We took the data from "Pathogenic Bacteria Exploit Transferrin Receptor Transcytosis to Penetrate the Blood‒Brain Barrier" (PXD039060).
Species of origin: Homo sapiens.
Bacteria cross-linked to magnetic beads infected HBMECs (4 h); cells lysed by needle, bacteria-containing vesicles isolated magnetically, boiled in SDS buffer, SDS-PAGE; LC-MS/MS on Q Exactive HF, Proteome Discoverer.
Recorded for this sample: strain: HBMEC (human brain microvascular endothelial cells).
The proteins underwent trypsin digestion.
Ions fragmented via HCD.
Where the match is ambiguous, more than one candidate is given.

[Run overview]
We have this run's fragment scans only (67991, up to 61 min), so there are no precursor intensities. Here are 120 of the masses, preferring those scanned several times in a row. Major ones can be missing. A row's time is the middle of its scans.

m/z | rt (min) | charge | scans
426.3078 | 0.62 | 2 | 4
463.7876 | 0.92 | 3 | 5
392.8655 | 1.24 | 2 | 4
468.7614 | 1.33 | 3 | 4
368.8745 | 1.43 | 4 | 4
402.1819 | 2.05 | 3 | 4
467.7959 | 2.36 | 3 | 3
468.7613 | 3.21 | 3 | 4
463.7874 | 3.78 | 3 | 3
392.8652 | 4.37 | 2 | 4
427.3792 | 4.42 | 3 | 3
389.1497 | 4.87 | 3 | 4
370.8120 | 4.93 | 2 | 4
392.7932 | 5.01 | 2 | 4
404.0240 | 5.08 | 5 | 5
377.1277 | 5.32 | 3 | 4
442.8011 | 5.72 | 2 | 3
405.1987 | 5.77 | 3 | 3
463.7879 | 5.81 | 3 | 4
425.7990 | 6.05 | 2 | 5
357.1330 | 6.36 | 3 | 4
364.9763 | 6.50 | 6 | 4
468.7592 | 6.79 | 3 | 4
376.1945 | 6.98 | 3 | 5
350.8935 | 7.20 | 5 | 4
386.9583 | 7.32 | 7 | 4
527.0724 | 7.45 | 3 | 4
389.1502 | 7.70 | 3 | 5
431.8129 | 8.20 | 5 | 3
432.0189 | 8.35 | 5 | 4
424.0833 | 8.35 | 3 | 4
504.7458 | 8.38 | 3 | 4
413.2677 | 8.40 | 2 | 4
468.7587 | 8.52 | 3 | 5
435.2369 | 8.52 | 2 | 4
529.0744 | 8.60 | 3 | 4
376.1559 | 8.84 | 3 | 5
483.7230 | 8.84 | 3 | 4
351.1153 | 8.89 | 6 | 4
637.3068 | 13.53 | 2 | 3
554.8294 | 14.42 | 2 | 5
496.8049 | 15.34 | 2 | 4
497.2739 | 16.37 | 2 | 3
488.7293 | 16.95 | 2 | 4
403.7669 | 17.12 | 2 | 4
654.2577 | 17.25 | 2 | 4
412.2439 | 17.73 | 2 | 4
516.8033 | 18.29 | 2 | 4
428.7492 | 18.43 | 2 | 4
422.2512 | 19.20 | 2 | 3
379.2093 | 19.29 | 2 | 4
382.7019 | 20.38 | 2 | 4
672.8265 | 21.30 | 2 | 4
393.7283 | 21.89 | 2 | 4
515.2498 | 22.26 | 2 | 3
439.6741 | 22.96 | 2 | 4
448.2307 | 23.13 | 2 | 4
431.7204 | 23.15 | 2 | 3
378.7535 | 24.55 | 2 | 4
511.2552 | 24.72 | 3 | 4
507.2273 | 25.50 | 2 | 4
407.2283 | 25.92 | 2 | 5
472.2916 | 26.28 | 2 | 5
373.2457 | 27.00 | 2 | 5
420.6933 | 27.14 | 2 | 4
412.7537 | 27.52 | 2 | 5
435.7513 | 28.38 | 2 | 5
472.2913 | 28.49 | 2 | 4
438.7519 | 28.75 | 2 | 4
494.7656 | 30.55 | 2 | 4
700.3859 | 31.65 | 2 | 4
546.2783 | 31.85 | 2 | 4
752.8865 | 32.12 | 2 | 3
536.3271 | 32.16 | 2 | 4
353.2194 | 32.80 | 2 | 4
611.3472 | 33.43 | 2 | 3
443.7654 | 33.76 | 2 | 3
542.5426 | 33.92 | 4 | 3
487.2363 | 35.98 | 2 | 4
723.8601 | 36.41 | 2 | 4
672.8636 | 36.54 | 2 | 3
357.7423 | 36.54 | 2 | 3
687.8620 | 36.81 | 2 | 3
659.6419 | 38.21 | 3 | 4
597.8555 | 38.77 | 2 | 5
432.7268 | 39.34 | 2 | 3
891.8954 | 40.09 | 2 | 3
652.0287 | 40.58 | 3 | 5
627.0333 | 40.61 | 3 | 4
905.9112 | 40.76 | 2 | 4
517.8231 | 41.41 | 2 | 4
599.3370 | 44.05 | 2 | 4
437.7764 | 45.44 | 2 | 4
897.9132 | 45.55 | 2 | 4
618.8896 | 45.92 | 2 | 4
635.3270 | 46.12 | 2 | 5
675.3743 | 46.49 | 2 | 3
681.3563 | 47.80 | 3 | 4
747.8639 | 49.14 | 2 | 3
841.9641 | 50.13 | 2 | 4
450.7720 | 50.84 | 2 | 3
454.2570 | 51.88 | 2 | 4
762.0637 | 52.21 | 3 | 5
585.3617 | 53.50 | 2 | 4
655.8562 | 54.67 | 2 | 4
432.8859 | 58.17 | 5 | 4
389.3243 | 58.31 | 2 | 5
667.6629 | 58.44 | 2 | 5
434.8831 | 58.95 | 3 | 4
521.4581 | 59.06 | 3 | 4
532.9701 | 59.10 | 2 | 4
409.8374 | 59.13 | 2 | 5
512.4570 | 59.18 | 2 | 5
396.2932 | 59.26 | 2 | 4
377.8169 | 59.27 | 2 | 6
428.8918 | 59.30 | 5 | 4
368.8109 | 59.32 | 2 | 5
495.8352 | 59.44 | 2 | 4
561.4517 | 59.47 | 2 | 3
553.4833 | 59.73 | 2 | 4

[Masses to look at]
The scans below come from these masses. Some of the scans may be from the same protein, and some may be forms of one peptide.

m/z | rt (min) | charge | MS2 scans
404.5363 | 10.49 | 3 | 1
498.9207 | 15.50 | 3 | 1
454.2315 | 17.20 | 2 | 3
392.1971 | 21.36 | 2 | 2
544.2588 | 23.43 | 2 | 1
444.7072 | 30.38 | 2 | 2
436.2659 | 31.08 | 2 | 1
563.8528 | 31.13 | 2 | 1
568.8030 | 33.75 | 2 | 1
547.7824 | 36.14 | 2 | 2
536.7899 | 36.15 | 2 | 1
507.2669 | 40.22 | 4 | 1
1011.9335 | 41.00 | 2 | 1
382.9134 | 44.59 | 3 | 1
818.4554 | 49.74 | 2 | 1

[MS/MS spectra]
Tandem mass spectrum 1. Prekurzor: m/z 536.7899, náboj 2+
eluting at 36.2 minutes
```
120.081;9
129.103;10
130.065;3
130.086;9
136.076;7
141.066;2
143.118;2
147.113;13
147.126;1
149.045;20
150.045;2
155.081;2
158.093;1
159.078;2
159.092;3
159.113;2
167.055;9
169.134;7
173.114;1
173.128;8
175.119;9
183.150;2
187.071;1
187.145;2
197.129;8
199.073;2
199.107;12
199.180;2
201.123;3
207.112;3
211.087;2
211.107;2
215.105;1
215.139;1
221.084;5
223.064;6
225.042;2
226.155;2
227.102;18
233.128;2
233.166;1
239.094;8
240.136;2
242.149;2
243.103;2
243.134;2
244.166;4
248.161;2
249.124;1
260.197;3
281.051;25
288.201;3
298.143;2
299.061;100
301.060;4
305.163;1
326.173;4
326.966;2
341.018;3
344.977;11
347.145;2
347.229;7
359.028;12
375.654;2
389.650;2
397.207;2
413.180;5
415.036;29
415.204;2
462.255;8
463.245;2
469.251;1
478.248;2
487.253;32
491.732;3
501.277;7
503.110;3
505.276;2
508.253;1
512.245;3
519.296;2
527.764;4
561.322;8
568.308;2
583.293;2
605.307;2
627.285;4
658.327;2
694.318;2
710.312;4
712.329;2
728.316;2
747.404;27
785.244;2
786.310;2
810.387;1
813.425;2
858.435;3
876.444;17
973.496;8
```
Sequence: VPEWVDTVK - very strong
Protein: Small ribosomal subunit protein eS19 (RPS19, P39019)
Peak assignments: 129.10 -> y1-H2O, 130.09 -> y1-NH3, 147.11 -> y1, 159.09 -> Imm-W, 169.13 -> a2, 197.13 -> b2, 326.17 -> b3, 347.23 -> y3, 413.18 -> internal-PEW, 462.26 -> y4, 478.25 -> y8-H2O++, 487.25 -> y8++, 512.25 -> b4, 561.32 -> y5, 747.40 -> y6, 858.44 -> y7-H2O, 876.44 -> y7, 973.50 -> y8

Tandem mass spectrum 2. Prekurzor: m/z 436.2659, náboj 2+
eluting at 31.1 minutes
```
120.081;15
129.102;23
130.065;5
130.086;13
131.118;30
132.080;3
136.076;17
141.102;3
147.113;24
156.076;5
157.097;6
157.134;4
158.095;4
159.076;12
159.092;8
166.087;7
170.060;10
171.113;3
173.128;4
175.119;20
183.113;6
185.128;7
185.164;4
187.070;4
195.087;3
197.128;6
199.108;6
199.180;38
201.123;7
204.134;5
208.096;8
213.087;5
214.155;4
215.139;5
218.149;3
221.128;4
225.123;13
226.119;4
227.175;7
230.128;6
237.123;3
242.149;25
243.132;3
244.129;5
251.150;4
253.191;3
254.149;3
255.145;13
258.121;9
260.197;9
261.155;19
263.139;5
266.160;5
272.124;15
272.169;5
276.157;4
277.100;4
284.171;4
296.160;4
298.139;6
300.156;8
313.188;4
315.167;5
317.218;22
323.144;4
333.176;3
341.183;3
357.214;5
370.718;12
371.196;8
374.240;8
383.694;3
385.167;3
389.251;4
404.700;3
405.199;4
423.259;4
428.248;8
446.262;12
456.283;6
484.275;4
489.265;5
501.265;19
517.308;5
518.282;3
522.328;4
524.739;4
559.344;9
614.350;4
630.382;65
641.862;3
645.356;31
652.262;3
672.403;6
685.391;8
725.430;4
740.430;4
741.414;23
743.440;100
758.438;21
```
Sequence: LQALEGLK - very strong
Protein: Small ribosomal subunit protein eS19 (RPS19, P39019)
Peak assignments: 129.10 -> y1-H2O, 130.09 -> y1-NH3, 147.11 -> y1, 214.16 -> a2, 225.12 -> b2-NH3, 242.15 -> b2, 260.20 -> y2, 296.16 -> b3-NH3, 300.16 -> internal-LEG, 313.19 -> b3, 317.22 -> y3, 370.72 -> y7-H2O++, 428.25 -> y4-H2O, 446.26 -> y4, 559.34 -> y5, 630.38 -> y6, 740.43 -> y7-H2O, 741.41 -> y7-NH3, 758.44 -> y7

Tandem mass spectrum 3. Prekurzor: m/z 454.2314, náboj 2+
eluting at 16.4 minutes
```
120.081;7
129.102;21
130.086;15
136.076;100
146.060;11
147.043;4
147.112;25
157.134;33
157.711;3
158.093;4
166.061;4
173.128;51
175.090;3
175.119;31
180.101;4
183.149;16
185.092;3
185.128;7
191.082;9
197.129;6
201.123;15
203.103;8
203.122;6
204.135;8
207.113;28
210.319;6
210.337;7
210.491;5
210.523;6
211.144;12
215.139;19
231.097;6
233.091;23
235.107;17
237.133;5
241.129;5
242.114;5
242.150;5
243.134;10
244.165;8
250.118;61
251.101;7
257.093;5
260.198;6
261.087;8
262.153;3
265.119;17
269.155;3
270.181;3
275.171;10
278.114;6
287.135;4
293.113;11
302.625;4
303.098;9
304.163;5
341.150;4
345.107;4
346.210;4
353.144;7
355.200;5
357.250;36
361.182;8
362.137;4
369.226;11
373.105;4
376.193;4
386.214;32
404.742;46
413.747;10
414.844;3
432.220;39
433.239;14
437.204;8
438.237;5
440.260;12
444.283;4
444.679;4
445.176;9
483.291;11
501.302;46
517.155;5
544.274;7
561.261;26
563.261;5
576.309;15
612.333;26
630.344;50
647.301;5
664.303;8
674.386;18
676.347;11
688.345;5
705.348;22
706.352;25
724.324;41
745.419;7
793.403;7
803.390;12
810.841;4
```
Sequence: YNEEKPK - moderate
Protein: Catalase (CAT, P00432, Bos taurus), a common contaminant, if the peptide is right
Peak assignments: 129.10 -> y1-H2O, 130.09 -> y1-NH3, 136.08 -> Imm-Y, 147.11 -> y1, 242.15 -> y4-H2O++, 244.17 -> y2, 250.12 -> a2, 261.09 -> b2-NH3, 278.11 -> b2, 355.20 -> internal-EKP, 483.29 -> y4-H2O, 501.30 -> y4, 612.33 -> y5-H2O, 630.34 -> y5
Likely interfering peptide: ALYEAGER, 2+, precursor 454.73. Ions: 175.12 -> y1, 185.13 -> b2, 304.16 -> y2, 361.18 -> y3, 432.22 -> y4, 561.26 -> y5, 724.32 -> y6

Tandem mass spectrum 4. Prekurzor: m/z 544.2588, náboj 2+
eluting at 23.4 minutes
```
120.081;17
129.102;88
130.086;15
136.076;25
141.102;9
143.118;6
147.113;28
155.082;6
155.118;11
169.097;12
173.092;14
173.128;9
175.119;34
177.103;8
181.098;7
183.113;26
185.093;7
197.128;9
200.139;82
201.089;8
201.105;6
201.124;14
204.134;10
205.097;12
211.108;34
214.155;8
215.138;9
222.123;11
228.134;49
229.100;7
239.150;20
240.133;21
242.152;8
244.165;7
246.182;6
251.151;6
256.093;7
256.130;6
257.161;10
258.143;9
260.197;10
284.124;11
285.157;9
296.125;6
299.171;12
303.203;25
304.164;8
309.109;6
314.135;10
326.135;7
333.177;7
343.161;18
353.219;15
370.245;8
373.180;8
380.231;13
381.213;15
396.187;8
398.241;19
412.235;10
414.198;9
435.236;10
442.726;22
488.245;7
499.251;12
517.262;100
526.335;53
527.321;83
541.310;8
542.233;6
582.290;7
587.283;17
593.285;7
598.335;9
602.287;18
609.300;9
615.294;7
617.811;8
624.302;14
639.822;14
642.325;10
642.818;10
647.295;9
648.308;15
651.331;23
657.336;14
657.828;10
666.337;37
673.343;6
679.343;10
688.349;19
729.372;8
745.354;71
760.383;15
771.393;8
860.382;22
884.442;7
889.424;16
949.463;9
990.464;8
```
Sequence: NLDPMPSEGK - very strong
Protein: Glucose-6-phosphate exchanger SLC37A4 (SLC37A4, O43826)
Peak assignments: 129.10 -> y1-H2O, 130.09 -> y1-NH3, 147.11 -> y1, 200.14 -> a2, 204.13 -> y2, 211.11 -> b2-NH3, 228.13 -> b2, 296.13 -> internal-PSE-H2O, 314.14 -> internal-PSE, 326.14 -> b3-NH3, 333.18 -> y3, 343.16 -> b3, 373.18 -> y7++, 499.25 -> y5-H2O, 517.26 -> y5, 648.31 -> y6, 745.35 -> y7, 860.38 -> y8

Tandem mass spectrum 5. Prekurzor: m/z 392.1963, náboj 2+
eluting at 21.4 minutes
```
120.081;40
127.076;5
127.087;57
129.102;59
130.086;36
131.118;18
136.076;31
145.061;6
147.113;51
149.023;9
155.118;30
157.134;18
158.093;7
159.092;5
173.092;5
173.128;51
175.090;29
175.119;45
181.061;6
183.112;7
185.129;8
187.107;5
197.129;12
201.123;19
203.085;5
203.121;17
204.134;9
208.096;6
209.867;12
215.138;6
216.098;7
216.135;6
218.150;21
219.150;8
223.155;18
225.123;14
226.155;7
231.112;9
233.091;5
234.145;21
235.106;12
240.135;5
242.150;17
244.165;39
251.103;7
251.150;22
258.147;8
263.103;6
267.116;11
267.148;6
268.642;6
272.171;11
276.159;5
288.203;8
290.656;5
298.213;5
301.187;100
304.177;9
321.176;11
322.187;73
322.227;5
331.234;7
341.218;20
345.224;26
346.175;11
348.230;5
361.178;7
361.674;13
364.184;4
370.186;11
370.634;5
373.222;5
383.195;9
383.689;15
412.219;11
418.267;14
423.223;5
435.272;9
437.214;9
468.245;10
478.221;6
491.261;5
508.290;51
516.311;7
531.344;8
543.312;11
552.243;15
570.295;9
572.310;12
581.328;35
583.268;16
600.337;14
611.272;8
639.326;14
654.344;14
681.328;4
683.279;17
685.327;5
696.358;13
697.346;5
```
Sequence: SGMYGIR - strong
Protein: Protein CEBPZOS (CEBPZOS, A8MTT3)
Peak assignments: 136.08 -> Imm-Y, 145.06 -> b2, 158.09 -> y1-NH3, 175.12 -> y1, 288.20 -> y2, 345.22 -> y3, 383.20 -> p-H2O++, 491.26 -> y4-NH3, 508.29 -> y4, 639.33 -> y5, 696.36 -> y6

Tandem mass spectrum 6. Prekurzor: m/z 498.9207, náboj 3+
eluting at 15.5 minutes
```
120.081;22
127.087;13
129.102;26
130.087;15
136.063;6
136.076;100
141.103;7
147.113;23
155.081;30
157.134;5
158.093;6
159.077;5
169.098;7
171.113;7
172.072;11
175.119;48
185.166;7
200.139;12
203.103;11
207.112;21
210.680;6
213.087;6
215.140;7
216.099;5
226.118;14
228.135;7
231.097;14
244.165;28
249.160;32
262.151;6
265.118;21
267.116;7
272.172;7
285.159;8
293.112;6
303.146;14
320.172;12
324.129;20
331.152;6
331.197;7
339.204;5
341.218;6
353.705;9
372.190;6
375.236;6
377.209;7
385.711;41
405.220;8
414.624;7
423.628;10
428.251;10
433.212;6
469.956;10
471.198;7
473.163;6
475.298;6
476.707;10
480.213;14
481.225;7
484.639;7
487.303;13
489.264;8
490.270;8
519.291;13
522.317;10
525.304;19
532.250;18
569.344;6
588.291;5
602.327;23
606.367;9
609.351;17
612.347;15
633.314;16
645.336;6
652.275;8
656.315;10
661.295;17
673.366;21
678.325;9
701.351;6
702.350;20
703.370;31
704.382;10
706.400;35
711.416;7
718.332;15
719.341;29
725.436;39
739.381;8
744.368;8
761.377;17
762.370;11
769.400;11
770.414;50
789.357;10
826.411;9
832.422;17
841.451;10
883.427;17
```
Sequence: YRPDEQPSLRPH - moderate
Protein: Multifunctional procollagen lysine hydroxylase and glycosyltransferase LH3 (PLOD3, O60568), if the peptide is right
Peak assignments: 136.08 -> Imm-Y, 303.15 -> b2-NH3, 320.17 -> b2, 331.15 -> b5++, 353.71 -> y6++, 522.32 -> y4, 532.25 -> b4, 588.29 -> y10++, 609.35 -> y5, 661.30 -> b5, 706.40 -> y6, 789.36 -> b6

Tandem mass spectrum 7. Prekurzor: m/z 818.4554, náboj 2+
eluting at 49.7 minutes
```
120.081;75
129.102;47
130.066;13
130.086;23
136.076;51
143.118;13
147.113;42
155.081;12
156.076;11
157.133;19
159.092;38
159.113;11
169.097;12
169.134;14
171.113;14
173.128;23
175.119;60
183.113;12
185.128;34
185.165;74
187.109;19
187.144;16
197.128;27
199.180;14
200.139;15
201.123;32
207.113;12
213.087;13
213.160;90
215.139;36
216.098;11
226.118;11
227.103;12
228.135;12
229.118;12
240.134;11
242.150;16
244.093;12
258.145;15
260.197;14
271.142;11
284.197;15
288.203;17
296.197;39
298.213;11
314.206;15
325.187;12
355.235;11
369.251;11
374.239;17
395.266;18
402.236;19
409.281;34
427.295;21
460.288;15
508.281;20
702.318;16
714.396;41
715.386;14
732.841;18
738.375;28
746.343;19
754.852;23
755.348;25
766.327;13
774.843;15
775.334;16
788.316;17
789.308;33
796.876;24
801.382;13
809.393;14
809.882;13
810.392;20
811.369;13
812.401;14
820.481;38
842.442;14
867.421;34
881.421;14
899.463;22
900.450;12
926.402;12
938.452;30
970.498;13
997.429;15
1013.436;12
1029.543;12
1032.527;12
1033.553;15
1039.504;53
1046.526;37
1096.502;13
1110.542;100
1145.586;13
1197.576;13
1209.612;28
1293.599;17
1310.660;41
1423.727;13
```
Sequence: LVITVATAETEGYLR - very strong
Protein: Multifunctional procollagen lysine hydroxylase and glycosyltransferase LH3 (PLOD3, O60568)
Peak assignments: 136.08 -> Imm-Y, 175.12 -> y1, 185.17 -> a2, 213.16 -> b2, 288.20 -> y2, 296.20 -> internal-VIT-H2O, 314.21 -> internal-VIT, 409.28 -> b4-H2O, 427.30 -> b4, 738.38 -> y6, 867.42 -> y7, 938.45 -> y8, 1039.50 -> y9, 1110.54 -> y10, 1209.61 -> y11, 1310.66 -> y12

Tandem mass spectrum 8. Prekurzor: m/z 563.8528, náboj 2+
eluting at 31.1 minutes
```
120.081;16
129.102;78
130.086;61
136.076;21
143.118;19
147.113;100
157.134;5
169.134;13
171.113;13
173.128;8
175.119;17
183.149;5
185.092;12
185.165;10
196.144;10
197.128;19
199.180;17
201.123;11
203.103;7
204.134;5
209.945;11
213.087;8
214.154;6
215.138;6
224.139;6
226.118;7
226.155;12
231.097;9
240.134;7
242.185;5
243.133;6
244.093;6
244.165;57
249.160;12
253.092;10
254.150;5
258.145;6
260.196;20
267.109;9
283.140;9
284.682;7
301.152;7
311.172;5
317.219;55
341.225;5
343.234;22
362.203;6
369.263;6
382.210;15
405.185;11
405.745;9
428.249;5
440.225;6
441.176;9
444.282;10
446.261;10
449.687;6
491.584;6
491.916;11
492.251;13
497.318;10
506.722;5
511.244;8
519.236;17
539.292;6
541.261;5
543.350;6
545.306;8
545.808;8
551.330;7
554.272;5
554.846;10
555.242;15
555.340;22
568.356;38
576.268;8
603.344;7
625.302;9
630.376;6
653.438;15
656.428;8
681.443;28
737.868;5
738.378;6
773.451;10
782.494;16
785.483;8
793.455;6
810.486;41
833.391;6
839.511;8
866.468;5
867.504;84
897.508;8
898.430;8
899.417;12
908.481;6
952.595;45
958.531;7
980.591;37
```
Relative to scan 2, this peptide measures about 255.17 Da heavier. The peaks in common include scan 2's y1, y2, y3, y4 and y6. Moved by the same mass: that scan's b2 to 497.32 (b4 here), b3 to 568.36 (b5 here).
Sequence: RVLQALEGLK - very strong
Protein: Small ribosomal subunit protein eS19 (RPS19, P39019)
Peak assignments: 129.10 -> y1-H2O, 130.09 -> y1-NH3, 143.12 -> internal-GL-CO, 147.11 -> y1, 171.11 -> internal-GL, 215.14 -> internal-LE-CO, 242.19 -> y2-H2O, 243.13 -> internal-LE, 260.20 -> y2, 284.68 -> b5++, 317.22 -> y3, 341.23 -> b6++, 369.26 -> b3, 405.75 -> b7++, 428.25 -> y4-H2O, 446.26 -> y4, 497.32 -> b4, 551.33 -> b5-NH3, 554.85 -> p-H2O++, 555.34 -> p-NH3++, 568.36 -> b5, 630.38 -> y6, 681.44 -> b6, 782.49 -> a7, 793.46 -> b7-NH3, 810.49 -> b7, 839.51 -> a8, 867.50 -> b8, 952.60 -> a9, 980.59 -> b9

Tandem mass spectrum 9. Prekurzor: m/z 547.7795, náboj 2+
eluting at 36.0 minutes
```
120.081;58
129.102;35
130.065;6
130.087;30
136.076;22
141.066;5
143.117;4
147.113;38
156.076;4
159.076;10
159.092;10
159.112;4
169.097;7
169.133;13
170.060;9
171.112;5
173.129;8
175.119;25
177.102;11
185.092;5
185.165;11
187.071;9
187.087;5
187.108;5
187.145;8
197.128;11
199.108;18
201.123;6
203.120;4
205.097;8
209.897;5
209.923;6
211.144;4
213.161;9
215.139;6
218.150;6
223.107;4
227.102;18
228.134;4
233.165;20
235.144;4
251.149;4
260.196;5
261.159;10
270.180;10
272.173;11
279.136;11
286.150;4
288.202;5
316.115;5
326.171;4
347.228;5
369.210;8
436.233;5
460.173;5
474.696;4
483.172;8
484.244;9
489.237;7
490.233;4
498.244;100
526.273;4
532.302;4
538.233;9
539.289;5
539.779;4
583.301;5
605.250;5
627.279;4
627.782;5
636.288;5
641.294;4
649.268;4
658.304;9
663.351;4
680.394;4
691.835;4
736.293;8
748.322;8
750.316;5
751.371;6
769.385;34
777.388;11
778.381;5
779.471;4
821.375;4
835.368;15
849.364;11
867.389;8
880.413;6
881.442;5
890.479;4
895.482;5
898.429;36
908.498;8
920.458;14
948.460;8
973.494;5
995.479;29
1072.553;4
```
Compared with scan 1, the neutral mass is about 21.98 Da heavier. The peaks in common include that scan's b2, b3, y1 and y3. Moved by the same mass: that scan's y4 to 484.24, y5 to 583.30, y6 to 769.39, y7 to 898.43, y8 to 995.48.
Sequence: VPEWVDTVK and a sodium ion in place of a proton (+21.982 Da), position not fixed by the fragments - strong
Protein: Small ribosomal subunit protein eS19 (RPS19, P39019)
Peak assignments: 129.10 -> y1-H2O, 130.09 -> y1-NH3, 147.11 -> y1, 159.09 -> Imm-W, 169.13 -> a2, 197.13 -> b2, 326.17 -> b3, 347.23 -> y3, 484.24 -> y4, 489.24 -> y8-H2O++, 498.24 -> y8++, 583.30 -> y5, 748.32 -> b6, 751.37 -> y6-H2O, 769.39 -> y6, 880.41 -> y7-H2O, 898.43 -> y7, 995.48 -> y8

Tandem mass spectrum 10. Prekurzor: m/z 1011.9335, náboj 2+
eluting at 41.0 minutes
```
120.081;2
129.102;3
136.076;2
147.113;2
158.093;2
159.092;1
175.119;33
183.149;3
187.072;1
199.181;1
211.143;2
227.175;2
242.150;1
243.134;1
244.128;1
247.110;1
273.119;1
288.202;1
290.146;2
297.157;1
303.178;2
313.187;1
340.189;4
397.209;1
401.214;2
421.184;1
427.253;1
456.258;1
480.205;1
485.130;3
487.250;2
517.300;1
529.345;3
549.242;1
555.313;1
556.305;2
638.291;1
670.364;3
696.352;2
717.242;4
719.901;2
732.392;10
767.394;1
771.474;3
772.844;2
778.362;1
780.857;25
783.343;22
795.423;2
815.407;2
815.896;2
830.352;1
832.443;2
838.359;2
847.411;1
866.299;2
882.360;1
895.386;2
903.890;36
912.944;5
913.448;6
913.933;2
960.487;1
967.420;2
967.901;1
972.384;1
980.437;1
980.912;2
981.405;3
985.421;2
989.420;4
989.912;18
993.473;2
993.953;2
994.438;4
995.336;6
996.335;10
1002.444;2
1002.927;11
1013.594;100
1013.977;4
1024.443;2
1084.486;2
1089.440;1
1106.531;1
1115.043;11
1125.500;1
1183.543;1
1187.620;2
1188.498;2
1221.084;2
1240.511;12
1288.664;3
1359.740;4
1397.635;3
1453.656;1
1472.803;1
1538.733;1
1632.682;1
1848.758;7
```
Sequence: TDMDNQIVVSDYAQMDR and a sodium ion in place of a proton (+21.982 Da), position not fixed by the fragments - strong
Protein: T-complex protein 1 subunit delta (CCT4, P50991)
Peak assignments: 136.08 -> Imm-Y, 158.09 -> y1-NH3, 175.12 -> y1, 273.12 -> y2-NH3, 290.15 -> y2, 421.18 -> y3, 485.13 -> b4, 549.24 -> y4, 783.34 -> y6, 838.36 -> y14++, 895.39 -> y15-NH3++, 903.89 -> y15++, 985.42 -> y8, 1002.93 -> p-H2O++, 1084.49 -> y9, 1125.50 -> b10, 1183.54 -> y10, 1240.51 -> b11, 1538.73 -> y13, 1848.76 -> b16

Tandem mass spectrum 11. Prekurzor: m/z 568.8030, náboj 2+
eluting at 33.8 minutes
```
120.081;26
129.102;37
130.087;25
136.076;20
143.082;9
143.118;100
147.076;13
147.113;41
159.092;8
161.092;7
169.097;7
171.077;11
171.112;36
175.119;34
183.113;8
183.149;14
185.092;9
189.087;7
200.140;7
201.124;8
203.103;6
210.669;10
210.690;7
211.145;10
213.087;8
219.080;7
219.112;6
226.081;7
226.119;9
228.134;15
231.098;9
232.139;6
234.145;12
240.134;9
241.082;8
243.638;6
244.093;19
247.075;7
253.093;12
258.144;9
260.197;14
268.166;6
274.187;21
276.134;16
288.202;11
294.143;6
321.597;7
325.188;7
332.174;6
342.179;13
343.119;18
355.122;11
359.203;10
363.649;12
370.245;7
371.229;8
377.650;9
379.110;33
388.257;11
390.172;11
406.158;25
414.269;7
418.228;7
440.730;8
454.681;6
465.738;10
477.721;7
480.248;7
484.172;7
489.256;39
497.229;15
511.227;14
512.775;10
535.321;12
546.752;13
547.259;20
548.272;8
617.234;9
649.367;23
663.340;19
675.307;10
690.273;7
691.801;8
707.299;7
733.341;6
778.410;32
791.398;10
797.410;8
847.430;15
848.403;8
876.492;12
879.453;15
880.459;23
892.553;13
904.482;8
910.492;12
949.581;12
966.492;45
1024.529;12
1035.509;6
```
Sequence: GLSTENFQIK - very strong
Protein: Tetratricopeptide repeat protein 1 (TTC1, Q99614)
Peak assignments: 120.08 -> Imm-F, 129.10 -> y1-H2O, 130.09 -> y1-NH3, 143.12 -> a2, 147.11 -> y1, 171.11 -> b2, 240.13 -> b3-H2O, 258.14 -> b3, 260.20 -> y2, 325.19 -> y5++, 370.25 -> y3-H2O, 371.23 -> y3-NH3, 388.26 -> y3, 535.32 -> y4, 649.37 -> y5, 778.41 -> y6, 879.45 -> y7, 966.49 -> y8

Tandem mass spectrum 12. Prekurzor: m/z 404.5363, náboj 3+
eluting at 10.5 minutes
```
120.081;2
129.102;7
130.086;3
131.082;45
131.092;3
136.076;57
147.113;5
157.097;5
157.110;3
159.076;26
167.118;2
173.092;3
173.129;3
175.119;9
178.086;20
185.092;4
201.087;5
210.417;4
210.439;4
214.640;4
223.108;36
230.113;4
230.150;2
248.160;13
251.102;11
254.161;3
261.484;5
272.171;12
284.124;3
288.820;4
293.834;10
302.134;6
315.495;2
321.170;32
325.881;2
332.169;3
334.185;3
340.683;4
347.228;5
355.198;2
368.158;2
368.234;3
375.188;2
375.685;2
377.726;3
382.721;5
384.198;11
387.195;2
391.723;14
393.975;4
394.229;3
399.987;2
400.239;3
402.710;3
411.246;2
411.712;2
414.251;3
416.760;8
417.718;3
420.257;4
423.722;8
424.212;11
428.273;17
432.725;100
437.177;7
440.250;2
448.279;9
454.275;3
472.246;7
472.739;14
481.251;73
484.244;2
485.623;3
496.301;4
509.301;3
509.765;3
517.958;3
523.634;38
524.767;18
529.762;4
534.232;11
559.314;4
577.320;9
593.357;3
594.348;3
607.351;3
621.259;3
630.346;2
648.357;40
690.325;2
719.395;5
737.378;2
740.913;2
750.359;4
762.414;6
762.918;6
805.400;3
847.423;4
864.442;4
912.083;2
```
Sequence: YSPPSHDRPR - very strong
Protein: Calcium homeostasis endoplasmic reticulum protein (CHERP, Q8IWX8)
Peak assignments: 136.08 -> Imm-Y, 157.10 -> internal-SP-CO, 157.11 -> y1-H2O, 175.12 -> y1, 185.09 -> internal-SP, 214.64 -> y3++, 223.11 -> a2, 251.10 -> b2, 254.16 -> y2-H2O, 272.17 -> y2, 288.82 -> y7+++, 321.17 -> y8+++, 332.17 -> y5-NH3++, 340.68 -> y5++, 375.69 -> y6-NH3++, 384.20 -> y6++, 411.25 -> y3-NH3, 423.72 -> y7-H2O++, 424.21 -> y7-NH3++, 428.27 -> y3, 432.73 -> y7++, 437.18 -> internal-PSHD, 472.25 -> y8-H2O++, 472.74 -> y8-NH3++, 481.25 -> y8++, 524.77 -> y9++, 534.23 -> internal-PPSHD, 750.36 -> y6-NH3, 847.42 -> y7-NH3, 864.44 -> y7

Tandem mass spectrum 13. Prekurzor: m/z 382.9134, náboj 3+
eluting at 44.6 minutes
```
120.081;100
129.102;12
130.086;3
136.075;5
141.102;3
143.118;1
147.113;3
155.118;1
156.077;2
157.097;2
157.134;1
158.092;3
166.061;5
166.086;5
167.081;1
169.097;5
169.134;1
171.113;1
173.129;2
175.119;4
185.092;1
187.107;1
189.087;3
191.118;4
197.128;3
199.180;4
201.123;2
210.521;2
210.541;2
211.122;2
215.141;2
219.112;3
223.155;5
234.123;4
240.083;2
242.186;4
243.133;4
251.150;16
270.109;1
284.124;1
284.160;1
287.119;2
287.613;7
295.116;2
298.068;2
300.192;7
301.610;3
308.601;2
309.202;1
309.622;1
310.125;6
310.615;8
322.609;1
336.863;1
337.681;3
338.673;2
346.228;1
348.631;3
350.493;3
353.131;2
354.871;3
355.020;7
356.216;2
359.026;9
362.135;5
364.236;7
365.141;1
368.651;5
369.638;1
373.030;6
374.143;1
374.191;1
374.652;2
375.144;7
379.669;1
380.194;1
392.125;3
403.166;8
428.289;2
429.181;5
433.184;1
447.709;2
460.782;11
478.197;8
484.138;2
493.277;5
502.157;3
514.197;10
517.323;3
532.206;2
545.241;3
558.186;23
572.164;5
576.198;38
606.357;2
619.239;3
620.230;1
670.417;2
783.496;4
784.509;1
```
Sequence: LIHLEIKPAI - strong
Protein: Dual specificity mitogen-activated protein kinase kinase 1 (MAP2K1, Q02750) (or a close relative)
Peak assignments: 199.18 -> a2, 300.19 -> y3, 346.23 -> b3-H2O, 364.24 -> b3, 428.29 -> y4, 460.78 -> y8++, 517.32 -> y9++, 606.36 -> b5, 670.42 -> y6, 783.50 -> y7

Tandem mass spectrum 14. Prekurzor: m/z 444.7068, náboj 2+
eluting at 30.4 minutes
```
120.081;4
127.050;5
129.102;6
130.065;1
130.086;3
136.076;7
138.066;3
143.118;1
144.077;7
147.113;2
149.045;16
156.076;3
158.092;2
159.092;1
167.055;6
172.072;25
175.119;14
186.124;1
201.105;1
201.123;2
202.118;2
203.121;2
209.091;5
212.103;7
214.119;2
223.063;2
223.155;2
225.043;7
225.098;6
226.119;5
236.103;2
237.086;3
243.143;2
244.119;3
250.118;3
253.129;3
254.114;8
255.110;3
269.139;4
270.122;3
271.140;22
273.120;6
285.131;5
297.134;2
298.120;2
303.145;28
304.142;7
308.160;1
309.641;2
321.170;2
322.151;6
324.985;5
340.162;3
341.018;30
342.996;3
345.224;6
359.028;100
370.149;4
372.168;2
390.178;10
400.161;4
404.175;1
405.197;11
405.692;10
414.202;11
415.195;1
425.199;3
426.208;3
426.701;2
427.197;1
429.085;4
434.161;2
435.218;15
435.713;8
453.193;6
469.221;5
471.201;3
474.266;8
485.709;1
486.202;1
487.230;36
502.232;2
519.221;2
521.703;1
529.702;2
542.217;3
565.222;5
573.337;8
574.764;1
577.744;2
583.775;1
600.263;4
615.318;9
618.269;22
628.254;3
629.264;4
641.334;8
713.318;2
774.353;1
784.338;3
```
Sequence: NGVMPSHF - very strong
Protein: Small ribosomal subunit protein eS19 (RPS19, P39019)
Peak assignments: 120.08 -> Imm-F, 144.08 -> a2, 172.07 -> b2, 243.14 -> a3, 244.12 -> y4++, 253.13 -> b3-H2O, 254.11 -> b3-NH3, 271.14 -> b3, 303.15 -> y2, 304.14 -> internal-PSH-H2O, 309.64 -> y5++, 322.15 -> internal-PSH, 372.17 -> y3-H2O, 390.18 -> y3, 453.19 -> internal-MPSH, 469.22 -> y4-H2O, 487.23 -> y4, 600.26 -> y5-H2O, 618.27 -> y5, 774.35 -> y7

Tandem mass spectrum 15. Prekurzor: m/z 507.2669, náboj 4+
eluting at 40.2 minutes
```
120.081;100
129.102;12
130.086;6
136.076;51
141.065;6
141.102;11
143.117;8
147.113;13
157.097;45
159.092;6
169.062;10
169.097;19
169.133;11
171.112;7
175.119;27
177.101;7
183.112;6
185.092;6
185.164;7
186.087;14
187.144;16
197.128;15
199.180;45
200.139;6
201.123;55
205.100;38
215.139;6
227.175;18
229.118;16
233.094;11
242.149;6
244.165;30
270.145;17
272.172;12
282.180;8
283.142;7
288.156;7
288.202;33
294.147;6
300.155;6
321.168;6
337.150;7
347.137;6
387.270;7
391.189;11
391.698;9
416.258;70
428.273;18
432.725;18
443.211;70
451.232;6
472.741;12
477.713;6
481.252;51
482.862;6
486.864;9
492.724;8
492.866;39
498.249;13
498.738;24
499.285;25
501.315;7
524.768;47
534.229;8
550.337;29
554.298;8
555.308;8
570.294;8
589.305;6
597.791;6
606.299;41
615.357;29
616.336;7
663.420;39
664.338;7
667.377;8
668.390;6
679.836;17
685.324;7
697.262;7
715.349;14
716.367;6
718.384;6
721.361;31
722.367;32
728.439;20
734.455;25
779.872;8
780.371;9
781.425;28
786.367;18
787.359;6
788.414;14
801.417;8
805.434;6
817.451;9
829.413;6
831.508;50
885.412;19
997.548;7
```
Relative to scan 12, this peptide measures about 814.45 Da heavier. Shared peaks include that scan's y1, y2, y3, y7++, y8++, y8+++ and y9++.
Sequence: LLAAVEAFYSPPSHDRPR - strong
Protein: Calcium homeostasis endoplasmic reticulum protein (CHERP, Q8IWX8)
Peak assignments: 120.08 -> Imm-F, 136.08 -> Imm-Y, 175.12 -> y1, 199.18 -> a2, 227.18 -> b2, 242.15 -> internal-AAV, 272.17 -> y2, 300.16 -> internal-AVE, 321.17 -> y8+++, 428.27 -> y3, 432.73 -> y7++, 472.74 -> y8-NH3++, 481.25 -> y8++, 524.77 -> y9++, 534.23 -> internal-PPSHD, 597.79 -> y10-NH3++, 606.30 -> y10++, 679.84 -> y11++, 715.35 -> y12++, 779.87 -> y13++, 780.37 -> y13++ M+1, 829.41 -> y14++

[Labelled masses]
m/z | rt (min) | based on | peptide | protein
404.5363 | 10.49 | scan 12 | YSPPSHDRPR | CHERP
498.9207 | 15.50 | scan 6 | YRPDEQPSLRPH (uncertain) | PLOD3, if the peptide is right
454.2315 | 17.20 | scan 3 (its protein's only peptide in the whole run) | YNEEKPK (uncertain) | CAT of Bos taurus, a contaminant, if the peptide is right (rests on one peptide)
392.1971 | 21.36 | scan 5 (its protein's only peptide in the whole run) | SGMYGIR | CEBPZOS (rests on one peptide)
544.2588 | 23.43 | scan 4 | NLDPMPSEGK | SLC37A4
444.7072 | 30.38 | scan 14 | NGVMPSHF | RPS19
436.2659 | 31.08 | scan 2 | LQALEGLK | RPS19
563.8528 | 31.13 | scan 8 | RVLQALEGLK | RPS19
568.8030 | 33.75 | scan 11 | GLSTENFQIK | TTC1
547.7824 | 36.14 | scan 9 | VPEWVDTVK and a sodium ion in place of a proton (+21.982 Da), position not fixed by the fragments | RPS19
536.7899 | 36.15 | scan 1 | VPEWVDTVK | RPS19
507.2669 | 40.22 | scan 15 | LLAAVEAFYSPPSHDRPR | CHERP
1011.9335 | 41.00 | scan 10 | TDMDNQIVVSDYAQMDR plus a sodium ion in place of a proton (+21.982 Da), site not determined | CCT4
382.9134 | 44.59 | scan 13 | LIHLEIKPAI | MAP2K1 (or a close relative)
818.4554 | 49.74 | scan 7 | LVITVATAETEGYLR | PLOD3

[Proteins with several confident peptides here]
- Scans 1, 2, 8, 9 and 14: 4 peptides of Small ribosomal subunit protein eS19 (RPS19, P39019). These scans cover residues 30-38, 85-92 and 102-111 of its 145 residues.
- Scans 12 and 15: 2 peptides of Calcium homeostasis endoplasmic reticulum protein (CHERP, Q8IWX8). These scans cover residues 686-703 of its 916 residues.